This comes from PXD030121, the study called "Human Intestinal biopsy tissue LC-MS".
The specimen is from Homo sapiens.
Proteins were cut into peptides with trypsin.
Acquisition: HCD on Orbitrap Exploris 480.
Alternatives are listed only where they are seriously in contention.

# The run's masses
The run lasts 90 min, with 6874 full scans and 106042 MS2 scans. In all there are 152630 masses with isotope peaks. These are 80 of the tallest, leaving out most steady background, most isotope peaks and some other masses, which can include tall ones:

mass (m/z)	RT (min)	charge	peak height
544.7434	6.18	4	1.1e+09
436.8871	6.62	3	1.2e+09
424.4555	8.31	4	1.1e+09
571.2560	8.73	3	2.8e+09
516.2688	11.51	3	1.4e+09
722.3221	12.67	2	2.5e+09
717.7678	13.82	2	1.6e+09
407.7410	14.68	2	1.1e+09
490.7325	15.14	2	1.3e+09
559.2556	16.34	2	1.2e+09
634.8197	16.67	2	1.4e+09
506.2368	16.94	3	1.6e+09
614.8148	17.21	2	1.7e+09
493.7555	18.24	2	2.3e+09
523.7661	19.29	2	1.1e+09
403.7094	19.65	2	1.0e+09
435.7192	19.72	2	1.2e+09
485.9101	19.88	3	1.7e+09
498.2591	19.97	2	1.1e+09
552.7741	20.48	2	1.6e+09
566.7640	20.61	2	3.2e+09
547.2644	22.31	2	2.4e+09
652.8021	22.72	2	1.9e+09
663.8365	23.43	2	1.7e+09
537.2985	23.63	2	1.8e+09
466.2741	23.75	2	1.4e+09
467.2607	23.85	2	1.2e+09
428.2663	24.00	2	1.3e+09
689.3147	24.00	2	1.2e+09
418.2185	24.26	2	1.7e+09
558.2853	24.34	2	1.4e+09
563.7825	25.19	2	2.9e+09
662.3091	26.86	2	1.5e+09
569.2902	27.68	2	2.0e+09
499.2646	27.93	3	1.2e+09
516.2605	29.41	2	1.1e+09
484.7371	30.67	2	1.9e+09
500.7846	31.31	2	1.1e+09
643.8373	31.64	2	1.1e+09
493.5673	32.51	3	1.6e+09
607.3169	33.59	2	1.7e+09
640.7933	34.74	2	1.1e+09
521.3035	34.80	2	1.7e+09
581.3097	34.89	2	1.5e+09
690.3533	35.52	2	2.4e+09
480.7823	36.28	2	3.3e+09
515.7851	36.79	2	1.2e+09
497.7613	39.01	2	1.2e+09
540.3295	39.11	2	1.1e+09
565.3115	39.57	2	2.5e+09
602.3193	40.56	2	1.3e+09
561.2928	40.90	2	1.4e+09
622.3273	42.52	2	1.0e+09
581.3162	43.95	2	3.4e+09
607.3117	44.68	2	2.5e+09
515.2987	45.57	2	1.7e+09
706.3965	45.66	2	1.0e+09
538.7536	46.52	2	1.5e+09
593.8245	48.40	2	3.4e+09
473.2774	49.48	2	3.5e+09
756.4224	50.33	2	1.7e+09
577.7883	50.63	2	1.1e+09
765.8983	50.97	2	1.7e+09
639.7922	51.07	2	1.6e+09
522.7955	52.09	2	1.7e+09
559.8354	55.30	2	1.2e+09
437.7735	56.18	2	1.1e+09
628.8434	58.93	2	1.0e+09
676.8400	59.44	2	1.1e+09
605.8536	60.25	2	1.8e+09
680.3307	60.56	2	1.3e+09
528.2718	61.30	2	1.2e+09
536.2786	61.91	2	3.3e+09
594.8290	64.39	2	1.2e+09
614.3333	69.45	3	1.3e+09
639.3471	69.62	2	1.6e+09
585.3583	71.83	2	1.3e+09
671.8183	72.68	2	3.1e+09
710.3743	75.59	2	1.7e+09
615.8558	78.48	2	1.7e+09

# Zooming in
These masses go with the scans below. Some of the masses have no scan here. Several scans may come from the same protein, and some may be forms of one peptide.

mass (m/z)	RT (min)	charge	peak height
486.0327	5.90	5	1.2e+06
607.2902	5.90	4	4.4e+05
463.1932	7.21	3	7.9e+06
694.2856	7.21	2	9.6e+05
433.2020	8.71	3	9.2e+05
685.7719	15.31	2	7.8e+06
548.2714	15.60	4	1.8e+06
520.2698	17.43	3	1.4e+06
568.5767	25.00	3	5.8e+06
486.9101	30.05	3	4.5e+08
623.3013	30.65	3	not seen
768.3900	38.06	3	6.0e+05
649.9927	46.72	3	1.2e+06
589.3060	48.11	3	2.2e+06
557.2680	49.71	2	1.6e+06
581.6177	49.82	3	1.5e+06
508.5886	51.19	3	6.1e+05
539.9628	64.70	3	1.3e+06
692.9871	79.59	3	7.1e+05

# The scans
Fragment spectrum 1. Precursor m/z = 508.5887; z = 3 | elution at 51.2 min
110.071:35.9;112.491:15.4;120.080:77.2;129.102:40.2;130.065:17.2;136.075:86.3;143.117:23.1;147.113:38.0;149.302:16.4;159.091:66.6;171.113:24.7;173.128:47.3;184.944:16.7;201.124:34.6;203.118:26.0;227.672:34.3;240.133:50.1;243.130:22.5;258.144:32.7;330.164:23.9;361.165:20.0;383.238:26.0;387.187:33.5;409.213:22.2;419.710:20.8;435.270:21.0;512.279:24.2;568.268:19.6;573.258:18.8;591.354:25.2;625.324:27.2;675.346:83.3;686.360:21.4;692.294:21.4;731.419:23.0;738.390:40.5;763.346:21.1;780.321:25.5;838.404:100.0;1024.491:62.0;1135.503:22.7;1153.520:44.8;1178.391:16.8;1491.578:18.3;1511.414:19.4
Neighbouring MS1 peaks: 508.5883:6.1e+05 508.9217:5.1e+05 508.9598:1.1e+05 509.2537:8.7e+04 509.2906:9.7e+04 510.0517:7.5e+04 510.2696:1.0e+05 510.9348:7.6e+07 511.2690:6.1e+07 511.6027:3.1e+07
Likeliest peptide: IGSLEWYYEHVK (0.99)
Fragment annotation: 838.404 y6+, 136.075 immonium Y, 675.346 y5+, 159.091 immonium W, 1024.491 y7+, 240.133 b3-H2O+, 173.128 SL-CO internal, 1153.520 y8+, 129.102 y1-H2O+, 147.113 y1+, 110.071 immonium H, 201.124 SL internal, 387.187 GSLE internal, 258.144 b3+, 383.238 y3+, 171.113 b2+, 512.279 y4+, 330.164 SLE internal, 143.117 a2+, 1135.503 y8-H2O+, 686.360 b6+, 419.710 y6++, 568.268 y8-H2O++

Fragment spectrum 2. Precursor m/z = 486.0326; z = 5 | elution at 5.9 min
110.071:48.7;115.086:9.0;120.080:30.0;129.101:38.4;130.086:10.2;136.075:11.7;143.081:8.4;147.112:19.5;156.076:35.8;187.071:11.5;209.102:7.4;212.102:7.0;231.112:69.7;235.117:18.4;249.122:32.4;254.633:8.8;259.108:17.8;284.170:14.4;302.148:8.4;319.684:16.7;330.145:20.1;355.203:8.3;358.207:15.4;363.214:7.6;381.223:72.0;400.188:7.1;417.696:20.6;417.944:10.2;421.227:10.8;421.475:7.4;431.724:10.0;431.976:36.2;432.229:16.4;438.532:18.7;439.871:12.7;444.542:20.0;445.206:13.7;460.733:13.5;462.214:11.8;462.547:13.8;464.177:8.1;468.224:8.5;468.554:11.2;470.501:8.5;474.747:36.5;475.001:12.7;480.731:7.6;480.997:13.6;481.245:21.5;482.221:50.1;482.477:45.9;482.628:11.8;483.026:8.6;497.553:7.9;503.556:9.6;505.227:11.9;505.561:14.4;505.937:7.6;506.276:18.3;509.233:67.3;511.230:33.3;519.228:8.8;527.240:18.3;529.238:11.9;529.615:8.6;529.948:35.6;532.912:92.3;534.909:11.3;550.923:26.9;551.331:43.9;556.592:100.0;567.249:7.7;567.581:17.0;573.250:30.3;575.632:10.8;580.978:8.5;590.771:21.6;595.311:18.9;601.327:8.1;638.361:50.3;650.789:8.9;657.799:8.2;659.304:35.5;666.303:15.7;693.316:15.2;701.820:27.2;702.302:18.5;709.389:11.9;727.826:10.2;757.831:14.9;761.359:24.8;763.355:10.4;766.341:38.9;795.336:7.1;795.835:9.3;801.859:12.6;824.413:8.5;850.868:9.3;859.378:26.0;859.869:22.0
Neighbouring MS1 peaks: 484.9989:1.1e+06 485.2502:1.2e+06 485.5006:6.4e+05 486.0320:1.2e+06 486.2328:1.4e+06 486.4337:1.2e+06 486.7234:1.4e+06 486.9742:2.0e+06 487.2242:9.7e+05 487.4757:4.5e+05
Likeliest peptide: KGGAGHTDGPHSQTAEADASGLPHK (0.90)
Fragment annotation: 381.223 y3+, 638.361 y6+, 110.071 immonium H, 551.331 y5+, 766.341 b16++, 129.101 y1-H2O+, 511.230 b16+++, 573.250 b18+++, 701.820 b15++, 859.378 b18++, 444.542 b14+++, 147.112 y1+, 319.684 y6++, 666.303 b14++, 693.316 b15-NH3++, 757.831 b16-NH3++, 284.170 y2+, 801.859 b17++, 709.389 y7+, 482.628 precursor-NH3^5, 534.909 b17+++, 468.554 b15+++ iso1, 763.355 b9-H2O+, 130.086 y1-NH3+, 850.868 b18-NH3++, 254.633 b6++, 468.224 b15+++, 824.413 y8+, 355.203 y7++, 657.799 b14-NH3++, 363.214 y3-H2O+

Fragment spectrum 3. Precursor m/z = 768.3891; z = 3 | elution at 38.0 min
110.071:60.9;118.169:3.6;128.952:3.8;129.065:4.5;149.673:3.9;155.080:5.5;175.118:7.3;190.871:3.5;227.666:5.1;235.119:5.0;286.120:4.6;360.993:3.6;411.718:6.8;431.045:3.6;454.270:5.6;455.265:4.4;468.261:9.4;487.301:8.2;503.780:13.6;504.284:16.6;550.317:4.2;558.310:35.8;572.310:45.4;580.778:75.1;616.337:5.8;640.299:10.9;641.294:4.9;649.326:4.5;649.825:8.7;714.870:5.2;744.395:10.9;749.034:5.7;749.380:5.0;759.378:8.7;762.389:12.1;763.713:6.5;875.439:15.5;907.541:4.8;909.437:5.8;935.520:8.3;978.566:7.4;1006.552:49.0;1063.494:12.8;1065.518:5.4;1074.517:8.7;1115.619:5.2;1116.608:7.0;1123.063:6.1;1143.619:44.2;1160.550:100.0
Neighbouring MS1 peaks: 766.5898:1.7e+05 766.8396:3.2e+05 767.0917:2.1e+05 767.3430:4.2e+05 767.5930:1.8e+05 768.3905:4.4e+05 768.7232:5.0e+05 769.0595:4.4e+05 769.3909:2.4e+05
Likeliest peptide: RPLGHGFGLAHPGMMQELQAR (0.99)
Fragment annotation: 1160.550 y10+, 580.778 y10++, 110.071 immonium H, 1006.552 b10+, 572.310 b11++, 1143.619 b11+, 504.284 b10++ iso1, 875.439 y7+, 503.780 b10++, 1063.494 y9+, 762.389 precursor-H2O+++, 744.395 y6+, 640.299 y11-H2O++, 468.261 b9++, 935.520 b9+, 487.301 y4+, 175.118 y1+, 411.718 b8++, 616.337 y5+, 155.080 PG internal, 1065.518 y20-NH3++, 714.870 b14++, 1115.619 a11+, 235.119 HP internal, 286.120 PGM internal

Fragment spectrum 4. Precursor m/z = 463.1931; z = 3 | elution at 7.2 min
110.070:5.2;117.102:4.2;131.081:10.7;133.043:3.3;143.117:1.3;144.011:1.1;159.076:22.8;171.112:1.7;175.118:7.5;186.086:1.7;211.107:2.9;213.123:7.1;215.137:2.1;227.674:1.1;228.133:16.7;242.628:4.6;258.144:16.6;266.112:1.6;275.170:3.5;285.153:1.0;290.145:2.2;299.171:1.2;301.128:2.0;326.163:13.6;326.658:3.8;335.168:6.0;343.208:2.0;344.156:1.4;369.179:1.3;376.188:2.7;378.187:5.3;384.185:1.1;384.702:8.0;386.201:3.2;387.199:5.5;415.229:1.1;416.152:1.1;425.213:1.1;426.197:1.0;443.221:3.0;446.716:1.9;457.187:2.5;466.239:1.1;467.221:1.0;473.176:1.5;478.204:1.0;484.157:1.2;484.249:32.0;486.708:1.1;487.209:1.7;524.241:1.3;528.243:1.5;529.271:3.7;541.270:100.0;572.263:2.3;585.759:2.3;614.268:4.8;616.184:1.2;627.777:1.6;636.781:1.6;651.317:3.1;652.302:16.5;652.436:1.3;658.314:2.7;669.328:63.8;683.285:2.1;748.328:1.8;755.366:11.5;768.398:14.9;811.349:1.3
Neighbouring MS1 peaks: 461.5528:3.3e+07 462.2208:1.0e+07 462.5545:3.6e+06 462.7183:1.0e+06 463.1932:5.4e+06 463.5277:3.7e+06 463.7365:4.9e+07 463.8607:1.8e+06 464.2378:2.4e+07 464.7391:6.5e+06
Likeliest peptide: C[Carbamidomethyl]GDYHPEGEAPR (0.90)
Fragment annotation: 755.366 y7+, 175.118 y1+, 378.187 y7++, 110.070 immonium H, 614.268 y11++, 529.271 y5+, 133.043 a1+, 658.314 y6+, 457.187 precursor-H2O+++, 585.759 y10++, 343.208 y3+, 446.716 y8++, 528.243 y9++, 369.179 y7-H2O++

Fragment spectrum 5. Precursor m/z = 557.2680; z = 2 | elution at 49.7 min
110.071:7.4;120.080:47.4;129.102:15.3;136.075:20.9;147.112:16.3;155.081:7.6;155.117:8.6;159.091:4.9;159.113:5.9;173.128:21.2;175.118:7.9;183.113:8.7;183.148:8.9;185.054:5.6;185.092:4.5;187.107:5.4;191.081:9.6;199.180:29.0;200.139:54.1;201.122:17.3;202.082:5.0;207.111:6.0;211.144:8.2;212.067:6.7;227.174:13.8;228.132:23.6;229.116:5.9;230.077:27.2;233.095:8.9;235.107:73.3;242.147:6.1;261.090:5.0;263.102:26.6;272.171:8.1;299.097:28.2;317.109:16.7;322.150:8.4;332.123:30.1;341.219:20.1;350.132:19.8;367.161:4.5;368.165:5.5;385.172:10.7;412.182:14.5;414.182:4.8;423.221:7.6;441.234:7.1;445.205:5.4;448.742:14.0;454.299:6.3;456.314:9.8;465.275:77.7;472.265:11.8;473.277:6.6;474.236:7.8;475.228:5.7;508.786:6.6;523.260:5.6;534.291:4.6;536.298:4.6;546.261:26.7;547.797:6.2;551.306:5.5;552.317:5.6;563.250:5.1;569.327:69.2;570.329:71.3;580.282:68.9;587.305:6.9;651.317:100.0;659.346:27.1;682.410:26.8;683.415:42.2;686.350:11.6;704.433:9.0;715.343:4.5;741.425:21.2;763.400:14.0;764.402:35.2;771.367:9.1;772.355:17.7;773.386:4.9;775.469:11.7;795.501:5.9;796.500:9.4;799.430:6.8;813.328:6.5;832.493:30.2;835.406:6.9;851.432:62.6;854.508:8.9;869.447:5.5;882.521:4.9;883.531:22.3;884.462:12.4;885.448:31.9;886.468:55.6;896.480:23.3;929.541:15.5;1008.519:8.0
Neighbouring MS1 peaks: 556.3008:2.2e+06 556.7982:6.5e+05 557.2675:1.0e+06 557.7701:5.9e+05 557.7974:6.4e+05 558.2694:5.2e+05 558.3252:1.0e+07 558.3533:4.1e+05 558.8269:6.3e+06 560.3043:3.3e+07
Likeliest peptide: DFSLAGNFSR (0.99)
Fragment annotation: 651.317 y6+, 235.107 a2+, 580.282 y5+, 851.432 y8+, 120.080 immonium F, 764.402 y7+, 332.123 b3-H2O+, 263.102 b2+, 350.132 b3+, 175.118 y1+, 242.147 LAG internal, 523.260 y4+, 445.205 b4-H2O+, 563.250 y5-NH3+
Likely interfering peptide: DNSILPPLDK (2+), giving 147.112 y1+, 230.077 b2+, 317.109 b3+, 569.327 y5+, 682.410 y6+, 882.521 y8+

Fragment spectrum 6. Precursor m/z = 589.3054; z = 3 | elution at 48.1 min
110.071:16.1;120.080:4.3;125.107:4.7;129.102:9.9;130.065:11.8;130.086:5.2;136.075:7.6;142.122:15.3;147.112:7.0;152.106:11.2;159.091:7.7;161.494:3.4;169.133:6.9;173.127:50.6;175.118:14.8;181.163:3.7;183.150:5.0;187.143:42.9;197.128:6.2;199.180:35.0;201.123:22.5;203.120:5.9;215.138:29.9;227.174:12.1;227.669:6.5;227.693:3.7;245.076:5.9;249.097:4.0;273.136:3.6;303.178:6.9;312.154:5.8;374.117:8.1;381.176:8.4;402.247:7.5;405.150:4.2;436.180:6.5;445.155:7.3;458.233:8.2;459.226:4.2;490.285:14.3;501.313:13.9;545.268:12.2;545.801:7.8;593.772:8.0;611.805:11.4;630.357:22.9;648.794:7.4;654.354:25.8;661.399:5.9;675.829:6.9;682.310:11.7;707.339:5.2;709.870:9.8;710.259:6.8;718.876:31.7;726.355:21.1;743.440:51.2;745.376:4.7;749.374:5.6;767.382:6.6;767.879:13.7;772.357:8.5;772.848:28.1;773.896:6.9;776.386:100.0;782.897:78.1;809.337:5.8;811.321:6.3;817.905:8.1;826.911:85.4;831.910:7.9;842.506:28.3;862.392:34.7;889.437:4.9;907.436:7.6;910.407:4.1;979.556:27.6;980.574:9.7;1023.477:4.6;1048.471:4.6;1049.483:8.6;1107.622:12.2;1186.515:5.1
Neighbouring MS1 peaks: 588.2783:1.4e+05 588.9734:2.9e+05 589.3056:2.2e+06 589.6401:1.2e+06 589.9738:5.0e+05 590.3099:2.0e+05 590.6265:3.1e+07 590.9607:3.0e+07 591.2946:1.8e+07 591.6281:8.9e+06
Likeliest peptide: LTDEEAQHVLEVVQR (0.99)
Fragment annotation: 776.386 y13++, 826.911 y14++, 743.440 y6+, 187.143 a2+, 718.876 y12++, 215.138 b2+, 842.506 y7+, 979.556 y8+, 654.354 y11++, 630.357 y5+, 110.071 immonium H, 175.118 y1+, 490.285 y8++, 501.313 y4+, 767.879 y13-NH3++, 1107.622 y9+, 709.870 y12-H2O++, 817.905 y14-H2O++, 374.117 DEE internal, 545.801 y9-NH3++, 402.247 y3+, 445.155 DEEA internal, 303.178 y2+, 767.382 y13-H2O++, 197.128 b2-H2O+, 245.076 DE internal, 312.154 b3-H2O+, 1023.477 b9+

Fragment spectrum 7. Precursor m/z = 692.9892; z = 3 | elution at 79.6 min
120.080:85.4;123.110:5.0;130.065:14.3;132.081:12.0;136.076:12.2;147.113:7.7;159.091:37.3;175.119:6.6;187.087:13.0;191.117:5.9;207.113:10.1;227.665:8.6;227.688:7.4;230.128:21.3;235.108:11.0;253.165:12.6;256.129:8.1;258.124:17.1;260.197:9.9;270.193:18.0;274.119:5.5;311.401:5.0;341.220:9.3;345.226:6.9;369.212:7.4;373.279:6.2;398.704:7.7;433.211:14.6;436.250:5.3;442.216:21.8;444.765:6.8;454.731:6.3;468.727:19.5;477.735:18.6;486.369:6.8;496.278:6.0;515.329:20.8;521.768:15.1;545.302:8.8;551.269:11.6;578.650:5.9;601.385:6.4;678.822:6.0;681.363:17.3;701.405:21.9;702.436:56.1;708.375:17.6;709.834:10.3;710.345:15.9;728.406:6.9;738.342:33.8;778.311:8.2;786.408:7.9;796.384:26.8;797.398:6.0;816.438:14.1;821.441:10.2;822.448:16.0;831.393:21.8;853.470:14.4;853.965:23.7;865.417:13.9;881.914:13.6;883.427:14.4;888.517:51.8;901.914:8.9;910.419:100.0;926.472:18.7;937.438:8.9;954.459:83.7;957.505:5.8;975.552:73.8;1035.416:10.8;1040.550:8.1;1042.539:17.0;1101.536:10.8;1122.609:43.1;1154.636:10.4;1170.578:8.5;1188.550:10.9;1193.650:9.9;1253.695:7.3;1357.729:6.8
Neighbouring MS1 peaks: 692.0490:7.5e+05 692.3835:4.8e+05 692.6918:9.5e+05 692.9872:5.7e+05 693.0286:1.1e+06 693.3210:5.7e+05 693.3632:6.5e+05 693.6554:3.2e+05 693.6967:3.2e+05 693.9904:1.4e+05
Likeliest peptide: AWGTWGPGAEPEDWGILGR with a sodium ion in place of a proton (+21.982 Da) (unlocalised) (0.90)
Fragment annotation: 910.419 y17++, 159.091 immonium W, 738.342 y14++, 701.405 y6+, 831.393 y15++, 230.128 a2+, 515.329 y5+, 258.124 b2+, 1042.539 y9+, 521.768 y9++, 816.438 y7+, 881.914 y16++, 1035.416 b10+, 709.834 y13++, 341.220 GILG internal, 901.914 y17-NH3++, 345.226 y3+, 175.119 y1+

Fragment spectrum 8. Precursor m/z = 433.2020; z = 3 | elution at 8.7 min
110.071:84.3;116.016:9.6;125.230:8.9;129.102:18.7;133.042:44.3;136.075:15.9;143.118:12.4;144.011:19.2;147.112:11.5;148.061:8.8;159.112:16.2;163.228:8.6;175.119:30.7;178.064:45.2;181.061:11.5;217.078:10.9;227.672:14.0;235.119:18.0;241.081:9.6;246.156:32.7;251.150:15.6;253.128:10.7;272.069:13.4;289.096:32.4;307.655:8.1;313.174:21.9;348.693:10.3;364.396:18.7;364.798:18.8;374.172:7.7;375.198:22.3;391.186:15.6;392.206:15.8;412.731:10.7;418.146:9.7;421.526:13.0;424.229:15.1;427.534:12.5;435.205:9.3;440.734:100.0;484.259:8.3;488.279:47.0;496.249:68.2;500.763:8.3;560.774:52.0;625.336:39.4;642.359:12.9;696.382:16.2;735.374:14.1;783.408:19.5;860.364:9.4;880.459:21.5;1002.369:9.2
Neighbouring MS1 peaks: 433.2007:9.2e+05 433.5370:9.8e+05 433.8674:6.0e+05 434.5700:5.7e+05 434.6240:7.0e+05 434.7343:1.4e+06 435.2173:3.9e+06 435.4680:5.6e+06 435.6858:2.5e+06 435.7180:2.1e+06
Likeliest peptide: C[Carbamidomethyl]QEPSAHLEAR (0.99)
Fragment annotation: 440.734 y8++, 110.071 immonium H, 496.249 y9-H2O++, 560.774 y10-NH3++, 488.279 y4+, 133.042 a1+, 625.336 y5+, 246.156 y2+, 289.096 b2+, 175.119 y1+, 375.198 y3+, 313.174 y5++, 880.459 y8+, 783.408 y7+, 696.382 y6+, 392.206 y7++, 251.150 HL internal, 272.069 b2-NH3+, 348.693 y6++

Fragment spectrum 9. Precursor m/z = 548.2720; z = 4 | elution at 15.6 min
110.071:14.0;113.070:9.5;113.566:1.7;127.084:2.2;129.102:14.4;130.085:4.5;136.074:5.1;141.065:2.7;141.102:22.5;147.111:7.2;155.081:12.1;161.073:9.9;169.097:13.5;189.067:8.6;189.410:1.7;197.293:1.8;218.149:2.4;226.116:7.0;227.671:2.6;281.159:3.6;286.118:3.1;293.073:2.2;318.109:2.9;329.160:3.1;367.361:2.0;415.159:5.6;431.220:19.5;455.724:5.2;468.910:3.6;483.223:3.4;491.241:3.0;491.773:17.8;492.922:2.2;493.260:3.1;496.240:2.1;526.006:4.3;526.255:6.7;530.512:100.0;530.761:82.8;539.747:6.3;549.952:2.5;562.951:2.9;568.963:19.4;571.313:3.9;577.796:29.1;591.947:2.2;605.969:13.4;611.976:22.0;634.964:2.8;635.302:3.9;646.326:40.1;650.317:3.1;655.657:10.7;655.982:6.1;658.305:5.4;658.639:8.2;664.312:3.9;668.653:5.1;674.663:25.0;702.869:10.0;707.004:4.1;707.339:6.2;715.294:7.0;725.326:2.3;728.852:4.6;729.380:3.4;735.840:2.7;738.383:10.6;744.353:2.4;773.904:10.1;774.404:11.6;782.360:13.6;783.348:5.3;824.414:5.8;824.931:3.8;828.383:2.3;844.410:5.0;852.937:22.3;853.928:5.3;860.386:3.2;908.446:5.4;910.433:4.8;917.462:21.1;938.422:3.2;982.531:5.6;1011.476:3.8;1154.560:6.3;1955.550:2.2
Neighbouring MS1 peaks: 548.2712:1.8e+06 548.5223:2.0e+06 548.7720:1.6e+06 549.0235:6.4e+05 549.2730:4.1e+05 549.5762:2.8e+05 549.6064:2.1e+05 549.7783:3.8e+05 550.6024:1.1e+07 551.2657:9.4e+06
Likeliest peptide: APGMEGTAALHGDSPARPQQAK (0.99)
Fragment annotation: 530.512 y21++++, 530.761 y21++++ iso1, 646.326 y12++, 577.796 y11++, 674.663 y20+++, 141.102 a2+, 852.937 y17++, 611.976 y18+++, 917.462 y18++, 431.220 y12+++, 568.963 y17+++, 491.773 y9++, 129.102 y1-H2O+, 110.071 immonium H, 169.097 b2+, 155.081 PG internal, 774.404 y15++ iso1, 655.657 y19+++, 738.383 y14++, 773.904 y15++, 702.869 y13++, 161.073 GM-CO internal, 189.067 GM internal, 658.639 b20+++ iso1, 147.111 y1+, 715.294 b8+, 226.116 b3+, 707.339 y21+++ iso1, 824.414 y16++, 415.159 PGME internal, 982.531 y9+, 658.305 b20+++, 908.446 y18-H2O++, 844.410 y17-NH3++, 130.085 y1-NH3+, 707.004 y21+++, 571.313 y5+, 1011.476 y20++, 468.910 y13+++, 729.380 y14-H2O++, 286.118 PGM internal, 318.109 GME internal, 549.952 y16+++, 218.149 y2+, 127.084 PG-CO internal

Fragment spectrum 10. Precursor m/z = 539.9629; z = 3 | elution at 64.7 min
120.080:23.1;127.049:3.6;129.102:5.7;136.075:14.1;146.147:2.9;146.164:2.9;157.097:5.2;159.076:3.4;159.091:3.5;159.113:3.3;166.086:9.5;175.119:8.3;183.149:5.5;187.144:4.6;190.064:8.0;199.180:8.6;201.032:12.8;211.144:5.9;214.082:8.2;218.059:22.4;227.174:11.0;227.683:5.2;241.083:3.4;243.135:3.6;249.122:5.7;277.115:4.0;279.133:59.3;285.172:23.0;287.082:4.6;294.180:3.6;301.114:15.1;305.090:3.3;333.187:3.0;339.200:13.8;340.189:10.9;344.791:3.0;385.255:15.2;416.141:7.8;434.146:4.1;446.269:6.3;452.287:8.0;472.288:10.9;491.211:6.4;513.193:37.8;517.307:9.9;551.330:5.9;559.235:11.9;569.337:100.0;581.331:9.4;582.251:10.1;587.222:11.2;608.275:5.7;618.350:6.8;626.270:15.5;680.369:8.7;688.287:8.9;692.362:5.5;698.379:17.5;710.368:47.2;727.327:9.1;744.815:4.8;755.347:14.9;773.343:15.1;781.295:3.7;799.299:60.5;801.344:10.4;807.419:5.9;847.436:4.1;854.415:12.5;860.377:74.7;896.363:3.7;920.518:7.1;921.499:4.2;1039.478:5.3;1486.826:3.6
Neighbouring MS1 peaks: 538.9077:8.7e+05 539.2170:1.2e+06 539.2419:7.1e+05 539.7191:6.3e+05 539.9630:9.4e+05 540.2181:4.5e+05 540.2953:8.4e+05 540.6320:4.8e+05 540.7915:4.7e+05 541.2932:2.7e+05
Likeliest peptide: PLQLEEPLEPSPLR (0.99)
Fragment annotation: 569.337 y5+, 710.368 b6+, 285.172 y5++, 698.379 y6+, 385.255 y3+, 339.200 b3+, 340.189 EPL internal, 472.288 y4+, 581.331 b5+, 680.369 y6-H2O+, 175.119 y1+, 452.287 b4+, 920.518 b8+, 807.419 b7+, 551.330 y5-H2O+, 211.144 b2+, 692.362 b6-H2O+, 183.149 a2+

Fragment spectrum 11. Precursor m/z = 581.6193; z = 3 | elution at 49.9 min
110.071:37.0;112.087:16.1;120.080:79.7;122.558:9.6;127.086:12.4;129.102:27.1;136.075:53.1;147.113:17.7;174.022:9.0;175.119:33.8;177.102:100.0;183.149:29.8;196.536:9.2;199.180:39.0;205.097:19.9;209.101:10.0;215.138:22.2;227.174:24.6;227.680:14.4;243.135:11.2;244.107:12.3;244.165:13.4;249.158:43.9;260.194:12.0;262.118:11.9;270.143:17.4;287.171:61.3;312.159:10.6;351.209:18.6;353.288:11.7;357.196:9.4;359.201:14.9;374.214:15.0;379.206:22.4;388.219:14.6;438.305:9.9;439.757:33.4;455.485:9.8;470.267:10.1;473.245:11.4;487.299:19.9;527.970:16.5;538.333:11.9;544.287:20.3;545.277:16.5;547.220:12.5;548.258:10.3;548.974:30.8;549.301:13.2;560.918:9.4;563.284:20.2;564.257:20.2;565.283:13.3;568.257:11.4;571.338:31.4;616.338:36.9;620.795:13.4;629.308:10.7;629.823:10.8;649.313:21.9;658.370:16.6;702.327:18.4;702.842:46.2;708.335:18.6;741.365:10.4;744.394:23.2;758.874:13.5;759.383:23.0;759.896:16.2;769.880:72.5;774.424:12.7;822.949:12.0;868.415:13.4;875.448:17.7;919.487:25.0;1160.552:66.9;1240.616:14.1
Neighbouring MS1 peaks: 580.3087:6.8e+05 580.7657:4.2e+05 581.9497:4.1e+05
Compared with scan 3, the neutral mass is about 560.31 Da lighter. Recurring here: scan 3's y1+, y4+, y5+, y6+, y7+ and y10+.
Likeliest peptide: GFGLAHPGMMQELQAR (0.99)
Fragment annotation: 177.102 a2+, 120.080 immonium F, 769.880 y14++, 1160.552 y10+, 110.071 immonium H, 616.338 y5+, 175.119 y1+, 744.394 y6+, 379.206 GLAH internal, 649.313 y11++, 564.257 b11++, 487.299 y4+, 205.097 b2+, 875.448 y7+, 112.087 immonium R-NH3, 374.214 y3+, 868.415 b9+, 565.283 b6-H2O+, 244.107 b3-H2O+, 262.118 b3+, 741.365 y13++, 470.267 y4-NH3+, 357.196 b4-H2O+

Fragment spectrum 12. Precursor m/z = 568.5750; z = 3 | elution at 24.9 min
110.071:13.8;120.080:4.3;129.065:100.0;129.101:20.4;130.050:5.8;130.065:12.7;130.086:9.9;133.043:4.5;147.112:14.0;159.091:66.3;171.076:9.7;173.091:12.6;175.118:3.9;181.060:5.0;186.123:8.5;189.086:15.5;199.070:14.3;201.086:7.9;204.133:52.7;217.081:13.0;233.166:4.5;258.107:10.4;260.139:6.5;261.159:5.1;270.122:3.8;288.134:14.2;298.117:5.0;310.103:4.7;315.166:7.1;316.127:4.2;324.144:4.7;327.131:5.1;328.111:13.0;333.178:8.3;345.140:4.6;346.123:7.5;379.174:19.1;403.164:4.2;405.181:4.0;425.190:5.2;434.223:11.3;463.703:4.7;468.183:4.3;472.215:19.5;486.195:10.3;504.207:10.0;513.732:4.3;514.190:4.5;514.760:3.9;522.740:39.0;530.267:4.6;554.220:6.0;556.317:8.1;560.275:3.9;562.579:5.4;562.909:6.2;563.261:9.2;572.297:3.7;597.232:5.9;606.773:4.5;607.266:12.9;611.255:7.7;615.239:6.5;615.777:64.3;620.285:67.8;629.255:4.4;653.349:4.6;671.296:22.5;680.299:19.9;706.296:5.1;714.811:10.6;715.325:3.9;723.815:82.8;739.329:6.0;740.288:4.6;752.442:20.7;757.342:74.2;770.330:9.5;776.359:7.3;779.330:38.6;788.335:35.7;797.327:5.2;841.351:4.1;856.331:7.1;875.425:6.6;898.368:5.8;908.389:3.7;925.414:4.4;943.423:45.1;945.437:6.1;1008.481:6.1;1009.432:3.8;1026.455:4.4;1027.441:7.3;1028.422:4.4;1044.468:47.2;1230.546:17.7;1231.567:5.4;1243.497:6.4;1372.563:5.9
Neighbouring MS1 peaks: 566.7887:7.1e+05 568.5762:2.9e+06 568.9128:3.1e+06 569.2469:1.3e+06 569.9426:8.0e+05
Likeliest peptide: GAESEWTWHGETEGK (0.90)
Fragment annotation: 129.065 b2+, 723.815 y12++, 757.342 y7+, 620.285 y6+, 159.091 immonium W, 615.777 y10++, 204.133 y2+, 1044.468 y9+, 943.423 y8+, 522.740 y9++, 788.335 y13++, 671.296 y11-H2O++, 129.101 y1-H2O+, 680.299 y11++, 472.215 y8++, 379.174 y7++, 1230.546 y10+, 189.086 ES-CO internal, 199.070 ES-H2O internal, 288.134 WT internal, 147.112 y1+, 110.071 immonium H, 328.111 ESE-H2O internal, 217.081 ES internal, 607.266 y10-NH3++, 173.091 AE-CO internal, 434.223 y4+, 714.811 y12-H2O++, 258.107 b3+, 504.207 SEWT internal, 130.086 y1-NH3+, 563.261 y5+, 186.123 y2-H2O+, 333.178 y3+, 201.086 AE internal, 346.123 ESE internal, 1027.441 y9-NH3+, 315.166 y3-H2O+, 260.139 WT-CO internal, 562.909 precursor-NH3+++, 739.329 y7-H2O+, 562.579 precursor-H2O+++, 425.190 TWH internal, 327.131 b4-H2O+, 298.117 EW-H2O internal, 463.703 y8-NH3++, 324.144 WH internal, 345.140 b4+, 606.773 y10-H2O++, 925.414 y8-H2O+, 1026.455 y9-H2O+, 513.732 y9-H2O++, 316.127 EW internal, 270.122 WT-H2O internal

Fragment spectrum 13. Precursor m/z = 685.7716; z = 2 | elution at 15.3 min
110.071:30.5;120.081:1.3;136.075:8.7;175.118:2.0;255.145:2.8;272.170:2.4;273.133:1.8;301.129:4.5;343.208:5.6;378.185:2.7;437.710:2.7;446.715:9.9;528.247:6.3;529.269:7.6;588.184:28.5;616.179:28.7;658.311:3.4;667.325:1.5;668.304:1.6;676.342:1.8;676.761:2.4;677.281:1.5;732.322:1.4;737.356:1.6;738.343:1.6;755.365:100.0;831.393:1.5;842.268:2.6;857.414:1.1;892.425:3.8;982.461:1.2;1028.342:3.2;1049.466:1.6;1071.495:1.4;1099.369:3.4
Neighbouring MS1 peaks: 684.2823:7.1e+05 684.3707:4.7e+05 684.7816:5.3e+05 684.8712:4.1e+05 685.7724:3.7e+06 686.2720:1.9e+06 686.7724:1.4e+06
Against scan 4, the neutral mass is about 17.03 Da lighter. Recurring here: that scan's y1+, y3+, y5+, y6+, y7+, y7++, y8++ and y9++.
Likeliest peptide: C[Pyro-carbamidomethyl]GDYHPEGEAPR (0.70)
Fragment annotation: 755.365 y7+, 110.071 immonium H, 616.179 b5+, 588.184 a5+, 446.715 y8++, 136.075 immonium Y, 529.269 y5+, 528.247 y9++, 343.208 y3+, 301.129 YH internal, 892.425 y8+, 1099.369 b10+, 658.311 y6+, 1028.342 b9+, 255.145 y2-NH3+, 378.185 y7++, 437.710 y8-H2O++, 842.268 b7+, 676.761 precursor-H2O++, 272.170 y2+, 175.118 y1+, 273.133 YH-CO internal, 738.343 y7-NH3+, 737.356 y7-H2O+

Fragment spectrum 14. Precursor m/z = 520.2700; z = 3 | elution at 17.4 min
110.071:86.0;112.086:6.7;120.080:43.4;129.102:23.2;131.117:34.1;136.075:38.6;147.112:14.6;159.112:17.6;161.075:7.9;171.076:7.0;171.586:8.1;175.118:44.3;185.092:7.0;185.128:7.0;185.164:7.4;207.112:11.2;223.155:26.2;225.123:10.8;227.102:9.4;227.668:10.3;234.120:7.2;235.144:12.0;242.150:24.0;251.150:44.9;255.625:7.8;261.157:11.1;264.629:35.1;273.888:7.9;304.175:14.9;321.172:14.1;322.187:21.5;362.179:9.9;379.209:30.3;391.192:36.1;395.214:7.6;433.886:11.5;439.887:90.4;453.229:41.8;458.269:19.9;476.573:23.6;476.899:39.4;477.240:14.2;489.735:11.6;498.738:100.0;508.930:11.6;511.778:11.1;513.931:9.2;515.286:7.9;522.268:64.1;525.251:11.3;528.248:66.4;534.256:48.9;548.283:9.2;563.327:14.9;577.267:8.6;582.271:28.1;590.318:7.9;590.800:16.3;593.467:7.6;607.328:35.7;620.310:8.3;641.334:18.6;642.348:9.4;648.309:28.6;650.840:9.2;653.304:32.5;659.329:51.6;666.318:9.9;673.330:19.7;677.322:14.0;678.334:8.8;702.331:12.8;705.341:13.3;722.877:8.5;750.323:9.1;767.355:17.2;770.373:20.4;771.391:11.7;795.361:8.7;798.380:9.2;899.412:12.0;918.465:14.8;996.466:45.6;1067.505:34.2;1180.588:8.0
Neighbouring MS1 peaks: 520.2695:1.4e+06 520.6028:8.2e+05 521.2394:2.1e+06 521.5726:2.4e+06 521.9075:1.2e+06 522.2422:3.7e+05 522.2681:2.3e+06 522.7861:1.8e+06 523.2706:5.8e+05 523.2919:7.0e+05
Likeliest peptide: LQHLAPEELHTDR (0.99)
Fragment annotation: 498.738 y8++, 439.887 y11+++, 110.071 immonium H, 528.248 y4+, 659.329 y11++, 534.256 y9++, 996.466 y8+, 251.150 HL internal, 175.118 y1+, 391.192 y3+, 264.629 y4++, 1067.505 y9+, 379.209 b3+, 223.155 HL-CO internal, 242.150 b2+, 322.187 HLA internal, 770.373 y6+, 641.334 y5+, 590.800 y10++, 563.327 b5+, 918.465 b8+, 321.172 y5++, 899.412 y7+, 489.735 y8-H2O++, 525.251 y9-H2O++, 225.123 b2-NH3+, 362.179 b3-NH3+, 227.102 PE internal, 1180.588 y10+, 255.625 y4-H2O++, 395.214 b7++, 185.128 LA internal, 112.086 immonium R-NH3
Likely interfering peptide: EVHTQAENAEFMR (3+), giving 453.229 y3+, 582.271 y4+, 653.304 y5+, 666.318 b6+, 795.361 b7+

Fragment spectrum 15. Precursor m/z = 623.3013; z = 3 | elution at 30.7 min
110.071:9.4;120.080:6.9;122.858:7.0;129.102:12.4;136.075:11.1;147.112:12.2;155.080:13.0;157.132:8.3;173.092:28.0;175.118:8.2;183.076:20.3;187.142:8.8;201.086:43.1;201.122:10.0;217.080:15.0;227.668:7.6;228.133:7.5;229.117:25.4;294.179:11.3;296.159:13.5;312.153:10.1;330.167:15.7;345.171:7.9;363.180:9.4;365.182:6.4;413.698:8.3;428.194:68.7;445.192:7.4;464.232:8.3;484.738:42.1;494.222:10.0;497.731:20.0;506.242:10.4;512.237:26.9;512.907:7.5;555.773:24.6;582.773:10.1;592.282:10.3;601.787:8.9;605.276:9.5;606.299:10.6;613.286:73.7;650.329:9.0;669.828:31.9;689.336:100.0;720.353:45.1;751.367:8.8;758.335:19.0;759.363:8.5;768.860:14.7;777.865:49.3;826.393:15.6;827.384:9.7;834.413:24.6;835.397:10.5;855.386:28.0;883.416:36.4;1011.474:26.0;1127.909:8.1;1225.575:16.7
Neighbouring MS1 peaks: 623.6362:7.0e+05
Likeliest peptide: EALDTIDVQGHPQTGMR (0.99)
Fragment annotation: 689.336 y6+, 613.286 y11++, 777.865 y14++, 720.353 y13++, 201.086 b2+, 883.416 y8+, 669.828 y12++, 173.092 a2+, 512.237 b5-H2O+, 1011.474 y9+, 229.117 LD internal, 834.413 y15++, 555.773 y10++, 183.076 b2-H2O+, 497.731 y9-NH3++, 1225.575 y11+, 826.393 y7+, 217.080 DT internal, 768.860 y14-H2O++, 296.159 b3-H2O+, 506.242 y9++, 592.282 y5+, 201.122 LD-CO internal, 363.180 y3+, 110.071 immonium H, 413.698 y7++, 464.232 y4+, 175.118 y1+, 345.171 y6++, 228.133 VQ internal, 445.192 DTID internal

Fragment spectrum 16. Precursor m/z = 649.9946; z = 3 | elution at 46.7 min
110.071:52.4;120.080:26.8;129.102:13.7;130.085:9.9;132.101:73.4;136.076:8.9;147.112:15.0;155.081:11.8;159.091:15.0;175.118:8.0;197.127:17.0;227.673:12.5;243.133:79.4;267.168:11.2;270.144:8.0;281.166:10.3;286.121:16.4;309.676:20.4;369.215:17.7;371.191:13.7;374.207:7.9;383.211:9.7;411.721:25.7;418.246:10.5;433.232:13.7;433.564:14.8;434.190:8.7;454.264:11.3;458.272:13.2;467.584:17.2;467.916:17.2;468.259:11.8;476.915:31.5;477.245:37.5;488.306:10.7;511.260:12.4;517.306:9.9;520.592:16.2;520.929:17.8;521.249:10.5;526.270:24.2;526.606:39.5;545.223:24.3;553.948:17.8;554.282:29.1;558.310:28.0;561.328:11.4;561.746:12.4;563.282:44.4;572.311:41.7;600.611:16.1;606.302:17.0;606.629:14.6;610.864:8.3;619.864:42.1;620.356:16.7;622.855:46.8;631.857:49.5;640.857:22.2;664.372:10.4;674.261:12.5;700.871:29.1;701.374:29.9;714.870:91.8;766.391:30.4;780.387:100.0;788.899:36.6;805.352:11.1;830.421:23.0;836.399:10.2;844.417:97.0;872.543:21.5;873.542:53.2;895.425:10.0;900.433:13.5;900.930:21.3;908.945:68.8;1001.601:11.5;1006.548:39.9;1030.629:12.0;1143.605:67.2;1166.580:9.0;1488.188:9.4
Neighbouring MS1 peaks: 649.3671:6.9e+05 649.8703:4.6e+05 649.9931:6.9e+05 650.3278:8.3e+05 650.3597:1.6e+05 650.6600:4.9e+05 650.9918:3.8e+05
Relative to scan 3, the neutral mass is about 355.18 Da lighter. The peaks in common include scan 3's b8++, b9++, b10+, b11+, b11++ and b14++. Moved by the same mass: scan 3's y10+ to 805.352 (y7+ here).
Likeliest peptide: RPLGHGFGLAHPGMMQEL (0.99)
Fragment annotation: 780.387 b15++, 844.417 b16++, 714.870 b14++, 243.133 y2-H2O+, 132.101 y1+, 908.945 b17++, 1143.605 b11+, 110.071 immonium H, 572.311 b11++, 1006.548 b10+, 120.080 immonium F, 411.721 b8++, 545.223 PGMMQ internal, 900.930 b17-NH3++ iso1, 309.676 b6++, 286.121 PGM internal, 371.191 y3-H2O+, 900.433 b17-NH3++, 674.261 PGMMQE internal, 468.259 b9++, 155.081 PG internal, 561.328 b5+, 805.352 y7+, 281.166 b5++, 383.211 b7++, 175.118 b3-H2O++, 374.207 b7-H2O++

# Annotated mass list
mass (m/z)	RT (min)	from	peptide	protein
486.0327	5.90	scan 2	KGGAGHTDGPHSQTAEADASGLPHK	TACC2
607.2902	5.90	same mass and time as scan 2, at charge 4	KGGAGHTDGPHSQTAEADASGLPHK	TACC2
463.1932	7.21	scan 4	C[Carbamidomethyl]GDYHPEGEAPR	APOBR
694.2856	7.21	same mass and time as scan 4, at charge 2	C[Carbamidomethyl]GDYHPEGEAPR	APOBR
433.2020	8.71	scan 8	C[Carbamidomethyl]QEPSAHLEAR	APOBR
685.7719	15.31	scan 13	C[Pyro-carbamidomethyl]GDYHPEGEAPR (uncertain)	APOBR, if the peptide is right
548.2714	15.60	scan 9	APGMEGTAALHGDSPARPQQAK	TACC2
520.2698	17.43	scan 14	LQHLAPEELHTDR	TACC2
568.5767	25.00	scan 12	GAESEWTWHGETEGK	APOBR
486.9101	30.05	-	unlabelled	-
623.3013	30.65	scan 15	EALDTIDVQGHPQTGMR	TACC2
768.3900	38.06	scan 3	RPLGHGFGLAHPGMMQELQAR	APOBR
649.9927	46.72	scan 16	RPLGHGFGLAHPGMMQEL	APOBR
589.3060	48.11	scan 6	LTDEEAQHVLEVVQR	MLPH
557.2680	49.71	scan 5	DFSLAGNFSR	TACC2
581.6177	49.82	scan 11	GFGLAHPGMMQELQAR	APOBR
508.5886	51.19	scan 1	IGSLEWYYEHVK	MLPH
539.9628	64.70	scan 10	PLQLEEPLEPSPLR	APOBR
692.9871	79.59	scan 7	AWGTWGPGAEPEDWGILGR with a sodium ion in place of a proton (+21.982 Da); the site is not settled	APOBR

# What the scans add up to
- Scans 1 and 6: 2 peptides of Melanophilin (MLPH, Q9BV36). These scans cover residues 10-24 and 115-126 of its 600 residues.
- Scans 2, 5, 9, 14 and 15: 5 peptides of Transforming acidic coiled-coil-containing protein 2 (TACC2, O95359). These scans cover residues 365-381, 638-662, 971-980, 1755-1776 and 1808-1820 of its 2948 residues.
- Scans 3, 4, 7, 8, 10, 11, 12 and 16: 8 peptides of Apolipoprotein B receptor (APOBR, Q0VD83). These scans cover residues 129-139, 195-209, 262-280, 904-915, 1046-1059 and 1070-1090 of its 1097 residues. Scan 13 may belong here too.